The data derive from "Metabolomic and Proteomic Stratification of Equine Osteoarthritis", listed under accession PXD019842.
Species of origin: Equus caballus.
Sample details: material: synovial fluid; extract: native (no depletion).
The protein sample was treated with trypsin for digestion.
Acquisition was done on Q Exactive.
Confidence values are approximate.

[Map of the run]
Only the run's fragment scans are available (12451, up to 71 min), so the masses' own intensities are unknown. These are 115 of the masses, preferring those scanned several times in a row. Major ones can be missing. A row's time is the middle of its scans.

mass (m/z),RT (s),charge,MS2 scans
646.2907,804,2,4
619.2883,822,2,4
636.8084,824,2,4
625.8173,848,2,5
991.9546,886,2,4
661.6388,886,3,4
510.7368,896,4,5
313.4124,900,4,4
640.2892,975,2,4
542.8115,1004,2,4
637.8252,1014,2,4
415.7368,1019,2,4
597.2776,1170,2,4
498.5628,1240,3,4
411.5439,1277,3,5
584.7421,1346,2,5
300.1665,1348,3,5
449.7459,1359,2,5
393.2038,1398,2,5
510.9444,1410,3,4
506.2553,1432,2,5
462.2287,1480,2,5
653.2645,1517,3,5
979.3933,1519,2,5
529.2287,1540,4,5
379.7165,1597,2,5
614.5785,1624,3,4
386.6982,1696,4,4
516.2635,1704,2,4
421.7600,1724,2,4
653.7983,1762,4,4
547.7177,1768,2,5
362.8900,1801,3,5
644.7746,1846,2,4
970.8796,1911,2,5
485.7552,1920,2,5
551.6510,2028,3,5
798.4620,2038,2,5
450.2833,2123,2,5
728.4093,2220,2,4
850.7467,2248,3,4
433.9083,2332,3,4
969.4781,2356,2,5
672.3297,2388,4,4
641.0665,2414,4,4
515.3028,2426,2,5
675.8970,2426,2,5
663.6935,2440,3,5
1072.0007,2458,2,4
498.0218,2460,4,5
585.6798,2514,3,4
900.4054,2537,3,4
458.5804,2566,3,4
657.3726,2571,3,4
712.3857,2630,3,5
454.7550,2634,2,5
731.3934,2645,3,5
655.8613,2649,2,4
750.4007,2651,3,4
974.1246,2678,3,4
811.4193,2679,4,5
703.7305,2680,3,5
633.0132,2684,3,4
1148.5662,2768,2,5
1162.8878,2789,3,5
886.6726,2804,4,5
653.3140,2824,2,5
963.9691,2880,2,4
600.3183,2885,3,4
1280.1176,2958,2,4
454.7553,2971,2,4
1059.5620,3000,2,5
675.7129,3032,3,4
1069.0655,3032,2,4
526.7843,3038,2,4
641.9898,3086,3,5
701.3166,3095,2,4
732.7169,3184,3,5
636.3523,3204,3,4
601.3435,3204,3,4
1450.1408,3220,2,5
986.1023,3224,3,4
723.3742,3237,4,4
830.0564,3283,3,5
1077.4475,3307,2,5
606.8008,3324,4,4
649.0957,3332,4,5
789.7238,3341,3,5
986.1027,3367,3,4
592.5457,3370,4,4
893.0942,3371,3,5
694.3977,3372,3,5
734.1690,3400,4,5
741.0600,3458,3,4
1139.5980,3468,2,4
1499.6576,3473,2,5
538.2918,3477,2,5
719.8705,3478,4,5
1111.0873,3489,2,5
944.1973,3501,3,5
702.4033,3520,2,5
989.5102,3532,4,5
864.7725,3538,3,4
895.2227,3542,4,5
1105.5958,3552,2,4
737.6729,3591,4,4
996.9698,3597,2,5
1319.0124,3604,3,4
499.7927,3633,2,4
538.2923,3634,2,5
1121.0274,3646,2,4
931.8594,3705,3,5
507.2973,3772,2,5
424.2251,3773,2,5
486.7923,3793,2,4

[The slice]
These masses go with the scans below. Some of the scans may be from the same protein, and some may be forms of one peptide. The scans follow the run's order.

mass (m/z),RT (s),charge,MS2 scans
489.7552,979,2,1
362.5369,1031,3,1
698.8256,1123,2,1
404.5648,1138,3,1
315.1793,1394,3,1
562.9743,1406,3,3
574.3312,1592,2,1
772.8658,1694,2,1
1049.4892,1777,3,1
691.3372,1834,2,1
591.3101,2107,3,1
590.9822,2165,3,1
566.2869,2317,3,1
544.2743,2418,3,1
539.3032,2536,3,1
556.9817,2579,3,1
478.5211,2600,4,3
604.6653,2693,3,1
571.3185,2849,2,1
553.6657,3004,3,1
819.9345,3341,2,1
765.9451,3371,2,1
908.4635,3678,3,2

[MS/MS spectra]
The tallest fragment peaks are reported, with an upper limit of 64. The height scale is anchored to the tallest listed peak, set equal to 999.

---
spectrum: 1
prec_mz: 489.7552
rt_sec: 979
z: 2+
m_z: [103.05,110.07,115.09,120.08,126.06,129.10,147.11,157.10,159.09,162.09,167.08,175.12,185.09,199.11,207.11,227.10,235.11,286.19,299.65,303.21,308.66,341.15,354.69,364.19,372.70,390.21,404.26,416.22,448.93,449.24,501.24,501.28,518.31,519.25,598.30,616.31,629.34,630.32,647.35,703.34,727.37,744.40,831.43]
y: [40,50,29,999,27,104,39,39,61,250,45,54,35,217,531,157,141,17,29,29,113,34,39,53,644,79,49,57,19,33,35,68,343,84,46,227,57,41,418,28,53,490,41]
Candidates:
  FSPENTRK - very high
From: Antithrombin-III (SERPINC1, A0A9L0S3J2)
Fragment ions: 120.08: Imm-F; 129.10: y1-18; 147.11: y1; 157.10: internal SP-28; 167.08: internal SP-18; 185.09: internal SP; 199.11: internal PE-28; 207.11: a2; 227.10: internal PE; 235.11: b2; 286.19: y2-17; 303.21: y2; 341.15: internal PEN; 364.19: y6-17^2; 372.70: y6^2; 404.26: y3; 416.22: y7^2; 501.24: internal ENTR; 501.28: y4-17; 518.31: y4; 598.30: internal PENTR; 629.34: y5-18; 630.32: y5-17; 647.35: y5; 727.37: y6-17; 744.40: y6; 831.43: y7

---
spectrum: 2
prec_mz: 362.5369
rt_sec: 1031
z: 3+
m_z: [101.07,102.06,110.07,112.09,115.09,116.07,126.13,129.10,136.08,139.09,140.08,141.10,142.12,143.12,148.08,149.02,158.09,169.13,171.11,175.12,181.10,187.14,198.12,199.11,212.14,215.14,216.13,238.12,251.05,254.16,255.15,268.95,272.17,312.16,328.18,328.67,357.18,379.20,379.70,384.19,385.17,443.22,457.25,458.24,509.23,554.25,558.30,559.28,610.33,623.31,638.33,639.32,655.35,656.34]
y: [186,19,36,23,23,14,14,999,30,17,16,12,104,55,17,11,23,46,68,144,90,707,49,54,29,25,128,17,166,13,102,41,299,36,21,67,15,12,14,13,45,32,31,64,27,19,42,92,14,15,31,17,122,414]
Candidates:
  TISKPTGQ(deam)PR - very high
From: Immunoglobulin heavy constant mu (IGHM, A0A5F5PLA4)
Fragment ions: 112.09: Imm-R-17; 158.09: y1-17; 171.11: internal PT-28; 175.12: y1; 181.10: internal PT-18; 187.14: a2; 198.12: internal SK-18; 199.11: internal PT; 215.14: b2; 216.13: internal SK; 254.16: y2-18; 255.15: y2-17; 272.17: y2; 328.67: y6^2; 384.19: y3-17; 385.17: internal PTGQ(deam); 458.24: y4; 559.28: y5; 638.33: y6-18; 656.34: y6

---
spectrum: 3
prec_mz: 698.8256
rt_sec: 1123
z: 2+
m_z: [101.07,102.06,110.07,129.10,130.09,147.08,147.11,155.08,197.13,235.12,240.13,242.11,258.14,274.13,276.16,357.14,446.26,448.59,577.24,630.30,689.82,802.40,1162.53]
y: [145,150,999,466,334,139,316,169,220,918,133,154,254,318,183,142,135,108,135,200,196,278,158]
Candidates:
  HPGSSEPGSDGLQ(deam)K - high
From: Fibrinogen alpha chain (FGA, A0A3Q2HTG2)
Fragment ions: 102.06: Imm-E; 110.07: Imm-H; 129.10: y1-18; 130.09: y1-17; 147.11: y1; 155.08: internal PG; 235.12: b2; 242.11: internal PGS; 258.14: y2-18; 274.13: b3-18; 276.16: y2; 357.14: internal PGSD; 446.26: y4; 577.24: b6-18; 630.30: y13^2; 689.82: parent-18^2; 802.40: y8; 1162.53: y12

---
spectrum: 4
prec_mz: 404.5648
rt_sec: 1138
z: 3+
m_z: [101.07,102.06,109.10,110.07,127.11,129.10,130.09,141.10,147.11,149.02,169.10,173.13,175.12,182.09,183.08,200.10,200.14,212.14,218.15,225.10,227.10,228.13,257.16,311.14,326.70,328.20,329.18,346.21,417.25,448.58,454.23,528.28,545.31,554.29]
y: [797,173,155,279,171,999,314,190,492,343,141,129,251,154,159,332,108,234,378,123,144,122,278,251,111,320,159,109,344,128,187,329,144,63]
Candidates:
  (cam)-AKAPELQAQAK - low
  AK(cam)APELQAQAK - very low
The doubt is over which residue is modified.
From: a variant or close relative of Apolipoprotein A-II (APOA2, P83704), if the peptide is right
Fragment ions for the first candidate: 101.07: a1; 102.06: Imm-E; 129.10: y1-18; 130.09: y1-17; 141.10: internal AP-28; 147.11: y1; 169.10: internal AP; 200.10: internal QA; 200.14: y2-18; 218.15: y2; 227.10: internal PE; 257.16: b2; 328.20: b3; 329.18: y3-17; 346.21: y3; 417.25: y4; 528.28: y5-17; 545.31: y5; 554.29: b5

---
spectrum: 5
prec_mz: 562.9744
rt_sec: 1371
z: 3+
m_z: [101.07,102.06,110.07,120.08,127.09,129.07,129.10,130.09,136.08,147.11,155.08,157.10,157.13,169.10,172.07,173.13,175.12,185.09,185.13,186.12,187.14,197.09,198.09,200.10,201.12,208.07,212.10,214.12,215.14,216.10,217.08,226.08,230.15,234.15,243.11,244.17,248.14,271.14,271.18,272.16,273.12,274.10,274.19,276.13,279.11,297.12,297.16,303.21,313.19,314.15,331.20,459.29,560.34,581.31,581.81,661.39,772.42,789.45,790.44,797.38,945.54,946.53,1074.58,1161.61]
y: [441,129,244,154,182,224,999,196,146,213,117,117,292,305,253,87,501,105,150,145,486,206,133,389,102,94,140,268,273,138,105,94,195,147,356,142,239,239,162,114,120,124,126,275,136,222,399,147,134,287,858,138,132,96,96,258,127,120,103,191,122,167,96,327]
Candidates:
  VNGAAISQ(deam)GVQTTKPSK - high
  VNGAAISQGVQ(deam)TTKPSK - very low
The doubt is over which residue is modified.
From: Immmunoglobulin lambda light chain variable region (IGL, A0A0A1E6F3)
Fragment ions for the first candidate: 101.07: Imm-Q; 129.10: y1-18; 130.09: y1-17; 147.11: y1; 157.10: y3-18^2; 186.12: a2; 197.09: b2-17; 200.10: internal GAA; 214.12: b2; 230.15: y4^2; 234.15: y2; 243.11: internal NGA; 271.14: b3; 272.16: y5-17^2; 274.10: internal SQ(deam)G; 313.19: y3-18; 314.15: internal NGAA; 331.20: y3; 459.29: y4; 560.34: y5; 581.31: y11^2; 581.81: y11^2+i; 661.39: y6; 772.42: y7-17; 789.45: y7; 945.54: y9; 1074.58: y10; 1161.61: y11

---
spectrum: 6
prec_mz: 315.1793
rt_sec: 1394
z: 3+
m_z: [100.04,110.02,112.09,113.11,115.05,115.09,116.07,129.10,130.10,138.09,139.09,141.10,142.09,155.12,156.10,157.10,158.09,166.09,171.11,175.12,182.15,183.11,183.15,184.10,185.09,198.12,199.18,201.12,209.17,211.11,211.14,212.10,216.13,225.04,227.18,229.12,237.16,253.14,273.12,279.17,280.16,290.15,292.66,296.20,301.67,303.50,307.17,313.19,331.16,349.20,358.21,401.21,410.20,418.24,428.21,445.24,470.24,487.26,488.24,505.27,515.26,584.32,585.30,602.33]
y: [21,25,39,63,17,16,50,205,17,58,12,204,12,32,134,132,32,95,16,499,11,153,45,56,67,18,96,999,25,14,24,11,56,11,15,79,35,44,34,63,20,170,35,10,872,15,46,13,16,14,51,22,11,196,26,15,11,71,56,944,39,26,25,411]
Candidates:
  DLLPSKDR - very high
From: Fibrinogen alpha chain (FGA, A0A3Q2HTG2)
Fragment ions: 112.09: Imm-R-17; 157.10: internal PS-28; 158.09: y1-17; 175.12: y1; 183.15: internal LP-28; 185.09: internal PS; 198.12: internal SK-18; 199.18: internal LL-28; 201.12: a2; 211.11: b2-18; 211.14: internal LP; 216.13: internal SK; 227.18: internal LL; 229.12: b2; 253.14: y4^2; 273.12: y2-17; 290.15: y2; 292.66: y5-18^2; 301.67: y5^2; 313.19: internal PSK; 331.16: internal SKD; 349.20: y6-18^2; 358.21: y6^2; 401.21: y3-17; 418.24: y3; 428.21: internal PSKD; 487.26: y4-18; 488.24: y4-17; 505.27: y4; 584.32: y5-18; 585.30: y5-17; 602.33: y5

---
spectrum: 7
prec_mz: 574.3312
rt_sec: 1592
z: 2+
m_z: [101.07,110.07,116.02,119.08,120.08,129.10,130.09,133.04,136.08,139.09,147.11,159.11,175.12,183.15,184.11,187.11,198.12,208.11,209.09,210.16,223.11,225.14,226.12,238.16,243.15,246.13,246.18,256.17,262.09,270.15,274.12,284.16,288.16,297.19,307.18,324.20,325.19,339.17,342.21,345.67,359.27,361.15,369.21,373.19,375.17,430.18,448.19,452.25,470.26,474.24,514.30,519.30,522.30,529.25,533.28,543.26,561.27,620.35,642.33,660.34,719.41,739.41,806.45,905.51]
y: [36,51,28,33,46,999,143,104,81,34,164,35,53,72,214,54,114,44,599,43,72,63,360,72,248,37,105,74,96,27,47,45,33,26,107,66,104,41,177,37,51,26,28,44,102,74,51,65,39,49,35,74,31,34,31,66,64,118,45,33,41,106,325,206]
Candidates:
  NKVSVTC(cam)LVK - very high
From: Immunoglobulin heavy constant mu (IGHM, A0A5F5PLA4)
Fragment ions: 129.10: y1-18; 130.09: y1-17; 133.04: Imm-C(cam); 147.11: y1; 225.14: b2-18; 226.12: b2-17; 243.15: b2; 246.18: y2; 270.15: internal SVT-18; 288.16: internal SVT; 324.20: b3-18; 325.19: b3-17; 342.21: b3; 359.27: y3; 361.15: internal VTC(cam); 373.19: internal C(cam)LV; 375.17: internal TC(cam)L; 448.19: internal SVTC(cam); 474.24: internal VTC(cam)L; 519.30: y4; 620.35: y5; 719.41: y6; 806.45: y7; 905.51: y8

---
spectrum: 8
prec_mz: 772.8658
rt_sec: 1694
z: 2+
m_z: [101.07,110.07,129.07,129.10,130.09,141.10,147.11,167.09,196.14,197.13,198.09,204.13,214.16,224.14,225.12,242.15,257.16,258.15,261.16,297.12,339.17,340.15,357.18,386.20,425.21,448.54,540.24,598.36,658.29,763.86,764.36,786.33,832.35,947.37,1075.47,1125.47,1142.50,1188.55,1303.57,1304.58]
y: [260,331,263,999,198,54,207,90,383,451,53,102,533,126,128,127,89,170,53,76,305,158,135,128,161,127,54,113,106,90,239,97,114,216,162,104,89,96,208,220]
Candidates:
  QIDLKDYEDQQK and a sodium ion in place of a proton (+21.982 Da), position not fixed by the fragments - high
From: Fibrinogen alpha chain (FGA, A0A3Q2HTG2)
Fragment ions: 101.07: a1; 129.10: y1-18; 130.09: y1-17; 147.11: y1; 214.16: a2; 224.14: b2-18; 225.12: b2-17; 242.15: b2; 257.16: y2-18; 258.15: y2-17; 339.17: b3-18; 340.15: b3-17; 357.18: b3; 386.20: y3-17; 540.24: y4; 598.36: b5; 763.86: parent-18^2; 764.36: parent-17^2; 832.35: y6; 947.37: y7; 1075.47: y8; 1125.47: b9-17; 1142.50: b9; 1188.55: y9; 1303.57: y10; 1304.58: y10+i

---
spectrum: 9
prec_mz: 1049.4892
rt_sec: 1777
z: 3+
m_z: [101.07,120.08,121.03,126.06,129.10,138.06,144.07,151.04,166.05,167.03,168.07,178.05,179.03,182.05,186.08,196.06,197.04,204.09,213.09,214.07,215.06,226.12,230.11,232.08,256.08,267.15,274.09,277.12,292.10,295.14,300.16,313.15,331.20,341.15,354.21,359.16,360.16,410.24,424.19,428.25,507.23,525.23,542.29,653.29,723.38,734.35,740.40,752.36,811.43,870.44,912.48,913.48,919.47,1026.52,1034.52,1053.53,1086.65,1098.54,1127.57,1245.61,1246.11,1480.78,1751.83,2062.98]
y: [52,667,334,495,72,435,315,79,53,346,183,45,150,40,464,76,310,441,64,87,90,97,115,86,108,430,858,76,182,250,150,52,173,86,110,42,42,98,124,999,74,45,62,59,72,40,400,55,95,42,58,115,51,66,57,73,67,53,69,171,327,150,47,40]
Candidates:
  FFETQVEEPQKTNTAPTNPPSK with O-linked sugar of composition HexNAc1Hex1NeuAc1 (+656.228 Da) (unlocalised) - high
From: Fetuin B (FETUB, F6RRV1)
Fragment ions: 101.07: Imm-Q; 120.08: Imm-F; 129.10: y1-18; 138.06: HexNAc fragment; 144.07: HexNAc fragment; 168.07: HexNAc-2H2O; 186.08: HexNAc-H2O; 204.09: HexNAc; 226.12: internal PQ; 230.11: internal TQ; 267.15: a2; 274.09: NeuAc-H2O; 277.12: internal FE; 292.10: NeuAc; 295.14: b2; 313.15: internal PTN; 331.20: y3; 341.15: internal ETQ-18; 354.21: internal PQK; 359.16: internal ETQ; 410.24: y4-18; 424.19: b3; 428.25: y4; 507.23: b4-18; 525.23: b4; 542.29: y5; 653.29: b5; 723.38: y7-17; 734.35: b6-18; 740.40: y7; 752.36: b6; 811.43: y8; 912.48: y9; 919.47: y17^2; 1026.52: y10; 1098.54: y20^2; 1127.57: y11; 1245.61: Y0^2; 1246.11: Y0^2+i; 1480.78: y14; 2062.98: b18

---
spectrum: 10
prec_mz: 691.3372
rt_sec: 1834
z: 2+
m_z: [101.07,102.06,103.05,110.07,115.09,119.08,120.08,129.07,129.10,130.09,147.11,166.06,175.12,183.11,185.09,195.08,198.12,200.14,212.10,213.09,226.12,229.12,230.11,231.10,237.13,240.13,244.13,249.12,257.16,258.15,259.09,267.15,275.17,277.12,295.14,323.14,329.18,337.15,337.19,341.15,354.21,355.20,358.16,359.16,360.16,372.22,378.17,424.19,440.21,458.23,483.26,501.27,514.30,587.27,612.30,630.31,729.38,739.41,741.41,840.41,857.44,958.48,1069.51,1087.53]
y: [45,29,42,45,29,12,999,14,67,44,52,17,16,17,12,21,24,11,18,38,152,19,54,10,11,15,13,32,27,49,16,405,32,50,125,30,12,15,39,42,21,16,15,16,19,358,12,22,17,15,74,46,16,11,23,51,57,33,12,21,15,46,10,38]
Candidates:
  FFETQVEEPQK - very high
From: Fetuin B (FETUB, F6RRV1)
Fragment ions: 101.07: Imm-Q; 102.06: Imm-E; 120.08: Imm-F; 129.10: y1-18; 130.09: y1-17; 147.11: y1; 198.12: internal PQ-28; 212.10: internal TQ-18; 213.09: internal ET-18; 226.12: internal PQ; 229.12: internal VE; 230.11: internal TQ; 231.10: internal ET; 249.12: internal FE-28; 257.16: y2-18; 258.15: y2-17; 259.09: internal EE; 267.15: a2; 275.17: y2; 277.12: internal FE; 295.14: b2; 329.18: internal TQV; 341.15: internal ETQ-18; 354.21: y3-18; 355.20: y3-17; 358.16: internal VEE; 359.16: internal ETQ; 360.16: internal FET-18; 372.22: y3; 378.17: internal FET; 424.19: b3; 458.23: internal ETQV; 483.26: y4-18; 501.27: y4; 612.30: y5-18; 630.31: y5; 729.38: y6; 840.41: y7-17; 857.44: y7; 958.48: y8; 1069.51: y9-18; 1087.53: y9

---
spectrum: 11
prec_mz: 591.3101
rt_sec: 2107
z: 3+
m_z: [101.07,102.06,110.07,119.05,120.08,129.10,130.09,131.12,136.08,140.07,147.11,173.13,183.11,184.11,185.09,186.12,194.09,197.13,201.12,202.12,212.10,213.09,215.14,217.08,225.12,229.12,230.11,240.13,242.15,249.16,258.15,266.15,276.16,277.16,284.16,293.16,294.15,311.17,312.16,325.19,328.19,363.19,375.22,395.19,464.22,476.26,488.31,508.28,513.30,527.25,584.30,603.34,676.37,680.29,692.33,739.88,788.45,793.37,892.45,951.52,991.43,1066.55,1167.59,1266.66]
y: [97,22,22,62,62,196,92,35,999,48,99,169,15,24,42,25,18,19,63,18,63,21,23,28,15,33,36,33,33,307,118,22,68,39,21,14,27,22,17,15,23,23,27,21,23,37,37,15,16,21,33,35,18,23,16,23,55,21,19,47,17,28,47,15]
Candidates:
  YLQTVTDYGKDLVEK - very high
From: Apolipoprotein A-II (APOA2, P83704)
Fragment ions: 101.07: Imm-Q; 102.06: Imm-E; 129.10: y1-18; 130.09: y1-17; 136.08: Imm-Y; 147.11: y1; 173.13: internal TV-28; 183.11: internal TV-18; 186.12: internal GK; 201.12: internal TV; 202.12: internal QT-28; 212.10: internal QT-18; 217.08: internal TD; 229.12: internal DL; 230.11: internal QT; 242.15: internal LQ; 249.16: a2; 258.15: y2-18; 276.16: y2; 277.16: b2; 328.19: internal DLV; 375.22: y3; 464.22: internal DYGK; 476.26: y8^2; 488.31: y4; 584.30: y10^2; 603.34: y5; 739.88: b13-18^2; 788.45: y7; 951.52: y8; 1066.55: y9; 1167.59: y10; 1266.66: y11

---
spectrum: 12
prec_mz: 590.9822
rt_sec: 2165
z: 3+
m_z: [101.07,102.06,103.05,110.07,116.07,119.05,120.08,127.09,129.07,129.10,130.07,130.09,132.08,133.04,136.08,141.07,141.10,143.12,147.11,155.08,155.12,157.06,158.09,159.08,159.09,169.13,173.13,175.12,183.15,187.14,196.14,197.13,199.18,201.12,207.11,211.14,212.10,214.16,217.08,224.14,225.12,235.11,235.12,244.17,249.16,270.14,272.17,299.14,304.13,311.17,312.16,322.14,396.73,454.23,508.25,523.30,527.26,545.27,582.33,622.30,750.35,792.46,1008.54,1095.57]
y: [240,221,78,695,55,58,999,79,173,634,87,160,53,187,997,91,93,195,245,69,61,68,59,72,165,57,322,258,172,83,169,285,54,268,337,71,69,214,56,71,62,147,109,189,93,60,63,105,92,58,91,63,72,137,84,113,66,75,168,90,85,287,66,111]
Candidates:
  QLSFSLSSEPIKGSYK - high
From: Alpha-2-macroglobulin (A2M, F6QAD8)
Fragment ions: 101.07: a1; 102.06: Imm-E; 120.08: Imm-F; 129.10: y1-18; 130.09: y1-17; 136.08: Imm-Y; 147.11: y1; 214.16: a2; 224.14: b2-18; 225.12: b2-17; 304.13: internal SFS-18; 311.17: b3-18; 312.16: b3-17; 322.14: internal SFS; 396.73: y7^2; 454.23: y4; 545.27: b5-18; 582.33: y5; 792.46: y7; 1008.54: y9; 1095.57: y10

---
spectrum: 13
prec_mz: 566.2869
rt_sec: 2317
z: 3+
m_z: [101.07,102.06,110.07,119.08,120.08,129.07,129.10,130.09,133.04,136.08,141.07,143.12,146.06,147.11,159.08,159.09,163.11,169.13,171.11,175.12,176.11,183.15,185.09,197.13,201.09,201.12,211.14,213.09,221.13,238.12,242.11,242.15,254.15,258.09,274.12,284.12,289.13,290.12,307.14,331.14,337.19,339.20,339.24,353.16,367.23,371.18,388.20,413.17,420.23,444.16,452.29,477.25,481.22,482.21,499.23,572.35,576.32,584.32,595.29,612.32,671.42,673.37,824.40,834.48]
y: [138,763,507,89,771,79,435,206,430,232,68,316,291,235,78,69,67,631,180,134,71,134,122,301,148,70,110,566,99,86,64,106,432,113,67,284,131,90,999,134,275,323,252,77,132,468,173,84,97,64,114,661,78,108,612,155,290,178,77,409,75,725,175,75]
Candidates:
  C(cam)PLQLPDAEPVGIC(cam)K - very high
From: Fetuin B (FETUB, F6RRV1)
Fragment ions: 101.07: Imm-Q; 102.06: Imm-E; 129.10: y1-18; 130.09: y1-17; 133.04: a1; 147.11: y1; 254.15: internal PVG; 258.09: b2; 284.12: internal PDA; 289.13: y2-18; 290.12: y2-17; 307.14: y2; 331.14: internal GIC(cam); 337.19: y6^2; 339.20: internal PLQ; 353.16: b3-18; 367.23: internal PVGI; 371.18: b3; 413.17: internal PDAE; 420.23: y3; 452.29: internal PLQL; 477.25: y4; 481.22: b4-18; 482.21: b4-17; 499.23: b4; 576.32: y5; 584.32: a5; 595.29: b5-17; 612.32: b5; 673.37: y6; 824.40: b7

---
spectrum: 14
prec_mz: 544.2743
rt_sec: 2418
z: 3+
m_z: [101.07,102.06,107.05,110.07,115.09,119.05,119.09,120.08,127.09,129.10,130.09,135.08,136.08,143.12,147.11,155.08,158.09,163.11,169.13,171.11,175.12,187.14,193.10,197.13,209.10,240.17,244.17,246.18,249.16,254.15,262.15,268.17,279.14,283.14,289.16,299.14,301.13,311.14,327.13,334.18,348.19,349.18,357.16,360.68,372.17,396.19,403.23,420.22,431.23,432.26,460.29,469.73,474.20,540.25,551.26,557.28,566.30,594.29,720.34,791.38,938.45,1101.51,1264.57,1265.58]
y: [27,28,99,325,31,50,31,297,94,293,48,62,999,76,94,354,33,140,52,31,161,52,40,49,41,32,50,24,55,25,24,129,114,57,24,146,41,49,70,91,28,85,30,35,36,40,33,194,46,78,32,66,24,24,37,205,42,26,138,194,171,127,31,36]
Candidates:
  VPGLYYFAYHASSR - very high
From: Adiponectin A (C1QB, F7BUV8)
Fragment ions: 110.07: Imm-H; 120.08: Imm-F; 127.09: internal PG-28; 136.08: Imm-Y; 143.12: internal GL-28; 155.08: internal PG; 158.09: y1-17; 169.13: a2; 171.11: internal GL; 175.12: y1; 197.13: b2; 209.10: internal HA; 254.15: b3; 262.15: y2; 268.17: internal PGL; 279.14: y5^2; 283.14: internal YF-28; 299.14: internal YY-28; 301.13: internal YH; 311.14: internal YF; 327.13: internal YY; 334.18: internal GLY; 349.18: y3; 360.68: y6^2; 372.17: internal AYH; 396.19: y7^2; 420.22: y4; 431.23: internal PGLY; 469.73: y8^2; 474.20: internal YYF; 540.25: y5-17; 551.26: y9^2; 557.28: y5; 594.29: internal PGLYY; 720.34: y6; 791.38: y7; 938.45: y8; 1101.51: y9; 1264.57: y10; 1265.58: y10+i

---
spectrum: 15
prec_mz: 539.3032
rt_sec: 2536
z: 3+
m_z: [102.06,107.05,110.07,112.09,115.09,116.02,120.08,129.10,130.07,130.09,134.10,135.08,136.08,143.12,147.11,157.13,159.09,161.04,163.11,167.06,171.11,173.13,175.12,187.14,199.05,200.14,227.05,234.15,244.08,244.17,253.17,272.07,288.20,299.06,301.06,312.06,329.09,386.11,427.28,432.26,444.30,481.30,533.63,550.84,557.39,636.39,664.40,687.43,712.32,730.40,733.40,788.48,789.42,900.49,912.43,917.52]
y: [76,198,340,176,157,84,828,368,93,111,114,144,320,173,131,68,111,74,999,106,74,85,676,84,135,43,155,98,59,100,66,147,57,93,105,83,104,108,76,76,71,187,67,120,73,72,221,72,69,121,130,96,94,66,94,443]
Candidates:
  C(pyrocam)QGGLRGVTFLLRR - moderate
From: Alpha-1-B glycoprotein (A1BG, F6VJR6), if the peptide is right
Fragment ions: 112.09: Imm-R-17; 116.02: a1; 120.08: Imm-F; 175.12: y1; 244.08: a2; 272.07: b2; 312.06: b3-17; 329.09: b3; 386.11: b4; 427.28: y3-17; 444.30: y3; 481.30: y8^2; 533.63: parent-17^3; 550.84: y9-17^2; 557.39: y4; 664.40: y12-17^2; 687.43: y5-17; 712.32: b7; 788.48: y6-17; 912.43: b9

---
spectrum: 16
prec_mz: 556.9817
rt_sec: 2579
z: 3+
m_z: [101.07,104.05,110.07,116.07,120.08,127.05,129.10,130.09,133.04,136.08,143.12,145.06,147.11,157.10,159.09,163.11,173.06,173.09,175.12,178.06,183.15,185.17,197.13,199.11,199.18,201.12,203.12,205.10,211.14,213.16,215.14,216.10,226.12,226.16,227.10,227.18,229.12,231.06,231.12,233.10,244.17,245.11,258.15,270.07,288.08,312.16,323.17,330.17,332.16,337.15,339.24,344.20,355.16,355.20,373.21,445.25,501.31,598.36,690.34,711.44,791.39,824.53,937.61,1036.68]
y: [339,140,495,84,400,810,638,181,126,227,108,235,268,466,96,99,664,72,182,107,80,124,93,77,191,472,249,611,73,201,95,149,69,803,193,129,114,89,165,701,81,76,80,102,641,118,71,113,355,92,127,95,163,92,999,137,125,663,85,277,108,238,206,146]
Candidates:
  GDDITMVLILPKPEK - very high
From: Antithrombin-III (SERPINC1, A0A9L0S3J2)
Fragment ions: 104.05: Imm-M; 129.10: y1-18; 130.09: y1-17; 145.06: a2; 147.11: y1; 173.06: b2; 258.15: y2-18; 270.07: b3-18; 288.08: b3; 312.16: internal DIT-18; 330.17: internal DIT; 332.16: internal TMV; 339.24: internal LPK; 344.20: internal MVL; 355.20: y3-18; 373.21: y3; 445.25: internal ITMV; 501.31: y4; 598.36: y5; 711.44: y6; 824.53: y7; 937.61: y8; 1036.68: y9

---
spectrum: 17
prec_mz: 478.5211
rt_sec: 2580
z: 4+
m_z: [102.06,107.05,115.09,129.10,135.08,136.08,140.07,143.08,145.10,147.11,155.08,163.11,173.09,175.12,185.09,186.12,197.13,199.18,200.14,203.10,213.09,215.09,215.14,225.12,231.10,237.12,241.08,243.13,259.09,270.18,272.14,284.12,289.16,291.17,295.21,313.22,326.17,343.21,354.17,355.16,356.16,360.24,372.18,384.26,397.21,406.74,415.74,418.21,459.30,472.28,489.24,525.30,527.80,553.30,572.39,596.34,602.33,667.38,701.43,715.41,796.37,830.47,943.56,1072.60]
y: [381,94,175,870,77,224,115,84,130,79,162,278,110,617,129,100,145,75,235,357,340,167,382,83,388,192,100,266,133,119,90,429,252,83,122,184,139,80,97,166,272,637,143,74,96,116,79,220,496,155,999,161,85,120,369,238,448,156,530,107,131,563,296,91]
Candidates:
  AKLPDAAATELEELVGKR - very high
From: Vitamin D-binding protein (GC, F6T0P6)
Fragment ions: 102.06: Imm-E; 175.12: y1; 197.13: b4-17^2; 200.14: b2; 270.18: internal LVG; 284.12: internal PDA; 295.21: b3-18; 313.22: b3; 326.17: internal LPD; 343.21: y3-17; 354.17: internal ELE-18; 355.16: internal PDAA; 360.24: y3; 372.18: internal ELE; 397.21: internal LPDA; 406.74: y7-18^2; 415.74: y7^2; 459.30: y4; 472.28: y8^2; 525.30: b5; 527.80: y9-18^2; 572.39: y5; 596.34: b6; 667.38: b7; 701.43: y6; 830.47: y7; 943.56: y8; 1072.60: y9

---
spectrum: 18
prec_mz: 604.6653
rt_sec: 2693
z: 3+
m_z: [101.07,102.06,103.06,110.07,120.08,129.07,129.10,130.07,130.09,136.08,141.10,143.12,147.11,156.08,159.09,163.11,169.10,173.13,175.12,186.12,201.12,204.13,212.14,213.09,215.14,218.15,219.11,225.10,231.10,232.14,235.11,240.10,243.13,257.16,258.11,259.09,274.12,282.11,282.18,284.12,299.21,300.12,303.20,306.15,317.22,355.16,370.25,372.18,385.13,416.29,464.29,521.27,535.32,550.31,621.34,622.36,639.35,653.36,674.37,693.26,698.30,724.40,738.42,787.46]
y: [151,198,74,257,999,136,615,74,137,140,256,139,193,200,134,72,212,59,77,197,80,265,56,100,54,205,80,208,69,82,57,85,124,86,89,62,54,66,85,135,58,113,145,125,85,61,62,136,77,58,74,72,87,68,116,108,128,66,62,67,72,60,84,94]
Candidates:
  (cam)-AKLPDAAATELEELVGK - high
  AK(cam)LPDAAATELEELVGK - very low
The doubt is over which residue is modified.
From: Vitamin D-binding protein (GC, F6T0P6)
Fragment ions for the first candidate: 101.07: a1; 102.06: Imm-E; 129.07: b1; 129.10: y1-18; 130.09: y1-17; 147.11: y1; 186.12: y2-18; 204.13: y2; 257.16: b2; 303.20: y3; 370.25: b3; 416.29: y4; 653.36: b6; 674.37: y6; 724.40: b7; 787.46: y7

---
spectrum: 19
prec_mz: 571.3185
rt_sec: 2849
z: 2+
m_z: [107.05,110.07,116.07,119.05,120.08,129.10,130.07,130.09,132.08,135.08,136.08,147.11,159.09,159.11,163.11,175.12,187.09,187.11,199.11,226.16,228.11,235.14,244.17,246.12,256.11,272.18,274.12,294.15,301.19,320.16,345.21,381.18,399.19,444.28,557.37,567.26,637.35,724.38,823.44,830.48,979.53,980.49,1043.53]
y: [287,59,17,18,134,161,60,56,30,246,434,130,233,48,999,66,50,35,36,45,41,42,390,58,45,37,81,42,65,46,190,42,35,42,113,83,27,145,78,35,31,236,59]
Candidates:
  (pyro)-QTVSWLVTPK - very high
From: Alpha-2-macroglobulin (A2M, F6QAD8)
Fragment ions: 129.10: y1-18; 130.09: y1-17; 147.11: y1; 159.09: Imm-W; 226.16: y2-18; 244.17: y2; 294.15: b3-18; 345.21: y3; 381.18: b4-18; 399.19: b4; 444.28: y4; 557.37: y5; 567.26: b5-18; 830.48: y7

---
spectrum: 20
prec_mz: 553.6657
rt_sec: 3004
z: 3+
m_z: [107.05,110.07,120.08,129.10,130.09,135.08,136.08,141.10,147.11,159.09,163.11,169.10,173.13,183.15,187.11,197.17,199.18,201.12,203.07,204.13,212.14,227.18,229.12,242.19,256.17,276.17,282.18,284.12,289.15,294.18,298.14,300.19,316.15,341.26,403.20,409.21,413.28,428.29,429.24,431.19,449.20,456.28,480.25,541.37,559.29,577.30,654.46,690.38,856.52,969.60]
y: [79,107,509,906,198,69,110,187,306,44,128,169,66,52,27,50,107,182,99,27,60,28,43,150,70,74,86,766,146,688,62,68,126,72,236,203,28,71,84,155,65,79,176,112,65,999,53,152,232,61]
Candidates:
  LKVSLLSDLLPADFK - very high
From: Fibrinogen alpha chain (FGA, A0A3Q2HTG2)
Fragment ions: 120.08: Imm-F; 129.10: y1-18; 130.09: y1-17; 141.10: internal PA-28; 147.11: y1; 169.10: internal PA; 173.13: internal SL-28; 187.11: internal VS; 199.18: internal LL-28; 201.12: internal SL; 203.07: internal SD; 227.18: internal LL; 229.12: internal DL; 242.19: b2; 276.17: y2-18; 282.18: internal LPA; 284.12: internal PAD; 289.15: y5^2; 294.18: y2; 298.14: internal LSD-18; 300.19: internal VSL; 316.15: internal LSD; 341.26: b3; 409.21: y3; 413.28: internal VSLL; 428.29: b4; 429.24: internal LLSD; 431.19: internal PADF; 480.25: y4; 541.37: b5; 559.29: y5-18; 577.30: y5; 654.46: b6; 690.38: y6; 856.52: b8; 969.60: b9

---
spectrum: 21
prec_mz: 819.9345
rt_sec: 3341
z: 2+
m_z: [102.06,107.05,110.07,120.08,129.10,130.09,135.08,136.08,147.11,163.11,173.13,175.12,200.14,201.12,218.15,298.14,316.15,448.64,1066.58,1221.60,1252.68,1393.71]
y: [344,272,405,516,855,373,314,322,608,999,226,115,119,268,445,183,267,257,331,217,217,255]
Candidates:
  LSDASVLEAALESLAK + a sodium ion in place of a proton (+21.982 Da) (site open) - low
From: Fetuin B (FETUB, F6RRV1), if the peptide is right
Fragment ions: 102.06: Imm-E; 129.10: y1-18; 130.09: y1-17; 147.11: y1; 173.13: a2; 200.14: y2-18; 201.12: b2; 218.15: y2; 298.14: b3-18; 316.15: b3; 1066.58: y10; 1221.60: b12; 1252.68: y12

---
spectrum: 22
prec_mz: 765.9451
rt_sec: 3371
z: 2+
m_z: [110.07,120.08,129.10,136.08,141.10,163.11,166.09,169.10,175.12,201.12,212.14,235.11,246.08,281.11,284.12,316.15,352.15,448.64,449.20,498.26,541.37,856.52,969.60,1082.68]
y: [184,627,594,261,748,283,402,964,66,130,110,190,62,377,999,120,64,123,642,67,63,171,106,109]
Compared with scan 20, the neutral mass is about 128.10 Da lighter. Shared peaks include scan 20's b5, b8 and b9. Moved by the same mass: that scan's y2 to 166.09 (y1 here), y3 to 281.11 (y2 here), y4 to 352.15 (y3 here), y5 to 449.20 (y4 here).
Candidates:
  LKVSLLSDLLPADF - very high
From: Fibrinogen alpha chain (FGA, A0A3Q2HTG2)
Fragment ions: 120.08: Imm-F; 166.09: y1; 281.11: y2; 284.12: internal PAD; 316.15: internal LSD; 352.15: y3; 449.20: y4; 541.37: b5; 856.52: b8; 969.60: b9; 1082.68: b10

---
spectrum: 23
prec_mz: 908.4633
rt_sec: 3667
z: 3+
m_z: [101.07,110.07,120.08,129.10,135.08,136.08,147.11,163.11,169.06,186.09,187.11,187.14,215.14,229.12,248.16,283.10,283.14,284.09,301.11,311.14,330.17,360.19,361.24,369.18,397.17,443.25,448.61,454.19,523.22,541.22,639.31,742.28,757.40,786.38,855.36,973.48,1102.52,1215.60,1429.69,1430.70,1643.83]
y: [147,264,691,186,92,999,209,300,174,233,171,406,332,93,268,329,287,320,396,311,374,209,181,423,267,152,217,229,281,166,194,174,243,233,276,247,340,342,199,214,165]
Candidates:
  QGDLGSVFYLTLDVLETDC(cam)HVLTK - high
From: Fetuin B (FETUB, F6RRV1)
Fragment ions: 101.07: a1; 110.07: Imm-H; 120.08: Imm-F; 129.10: y1-18; 136.08: Imm-Y; 147.11: y1; 169.06: b2-17; 186.09: b2; 187.11: internal SV; 187.14: internal LT-28; 215.14: internal LT; 229.12: internal DL; 248.16: y2; 283.10: b3-18; 283.14: internal FY-28; 284.09: b3-17; 301.11: b3; 311.14: internal FY; 330.17: internal TLD; 361.24: y3; 397.17: b4-17; 443.25: internal LTLD; 454.19: b5-17; 541.22: b6-17; 639.31: b7-18; 757.40: y6; 786.38: b8-18; 973.48: y8; 1102.52: y9; 1215.60: y10; 1429.69: y12; 1430.70: y12+i; 1643.83: y14

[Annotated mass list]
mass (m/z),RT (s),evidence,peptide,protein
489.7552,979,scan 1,FSPENTRK,SERPINC1
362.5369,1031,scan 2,TISKPTGQ(deam)PR,IGHM
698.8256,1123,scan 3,HPGSSEPGSDGLQ(deam)K,FGA
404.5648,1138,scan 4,(cam)-AKAPELQAQAK (uncertain),"a variant or close relative of APOA2, if the peptide is right"
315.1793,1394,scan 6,DLLPSKDR,FGA
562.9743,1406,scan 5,VNGAAISQ(deam)GVQTTKPSK (site uncertain),IGL
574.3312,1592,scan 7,NKVSVTC(cam)LVK,IGHM
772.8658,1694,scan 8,QIDLKDYEDQQK + a sodium ion in place of a proton (+21.982 Da) (site open),FGA
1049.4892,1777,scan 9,"FFETQVEEPQKTNTAPTNPPSK, carrying O-linked sugar of composition HexNAc1Hex1NeuAc1 (+656.228 Da) at an undetermined site",FETUB
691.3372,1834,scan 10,FFETQVEEPQK,FETUB
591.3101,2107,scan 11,YLQTVTDYGKDLVEK,APOA2
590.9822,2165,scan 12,QLSFSLSSEPIKGSYK,A2M
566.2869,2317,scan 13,C(cam)PLQLPDAEPVGIC(cam)K,FETUB
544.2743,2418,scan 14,VPGLYYFAYHASSR,C1QB
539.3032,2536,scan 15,C(pyrocam)QGGLRGVTFLLRR (uncertain),"A1BG, if the peptide is right"
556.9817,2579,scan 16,GDDITMVLILPKPEK,SERPINC1
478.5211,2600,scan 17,AKLPDAAATELEELVGKR,Vitamin D-binding protein (F6T0P6)
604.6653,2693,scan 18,(cam)-AKLPDAAATELEELVGK (site uncertain),Vitamin D-binding protein (F6T0P6)
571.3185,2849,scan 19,(pyro)-QTVSWLVTPK,A2M
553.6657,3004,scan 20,LKVSLLSDLLPADFK,FGA
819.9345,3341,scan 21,LSDASVLEAALESLAK with a sodium ion in place of a proton (+21.982 Da); the site is not settled (only a guess),"FETUB, if the peptide is right"
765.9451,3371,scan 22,LKVSLLSDLLPADF,FGA
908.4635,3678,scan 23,QGDLGSVFYLTLDVLETDC(cam)HVLTK,FETUB

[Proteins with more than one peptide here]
- Scans 1 and 16: 2 peptides of Antithrombin-III (SERPINC1, A0A9L0S3J2). These scans cover residues 323-330 and 370-384 of its 524 residues.
- Scans 2 and 7: 2 peptides of Immunoglobulin heavy constant mu (IGHM, A0A5F5PLA4). These scans cover residues 342-351 and 368-377 of its 525 residues.
- Scans 3, 6, 8, 20 and 22: 5 peptides of Fibrinogen alpha chain (FGA, A0A3Q2HTG2). These scans cover residues 188-199, 208-215, 221-235 and 451-464 of its 733 residues.
- Scans 9, 10, 13 and 23: 4 peptides of Fetuin B (FETUB, F6RRV1). These scans cover residues 80-103, 230-244 and 262-283 of its 371 residues. Scan 21 may belong here too.
- Scans 12 and 19: 2 peptides of Alpha-2-macroglobulin (A2M, F6QAD8). These scans cover residues 189-204 and 849-858 of its 1467 residues.
- Scans 17 and 18: 2 peptides of Vitamin D-binding protein (GC, F6T0P6). These scans cover residues 442-459 of its 488 residues.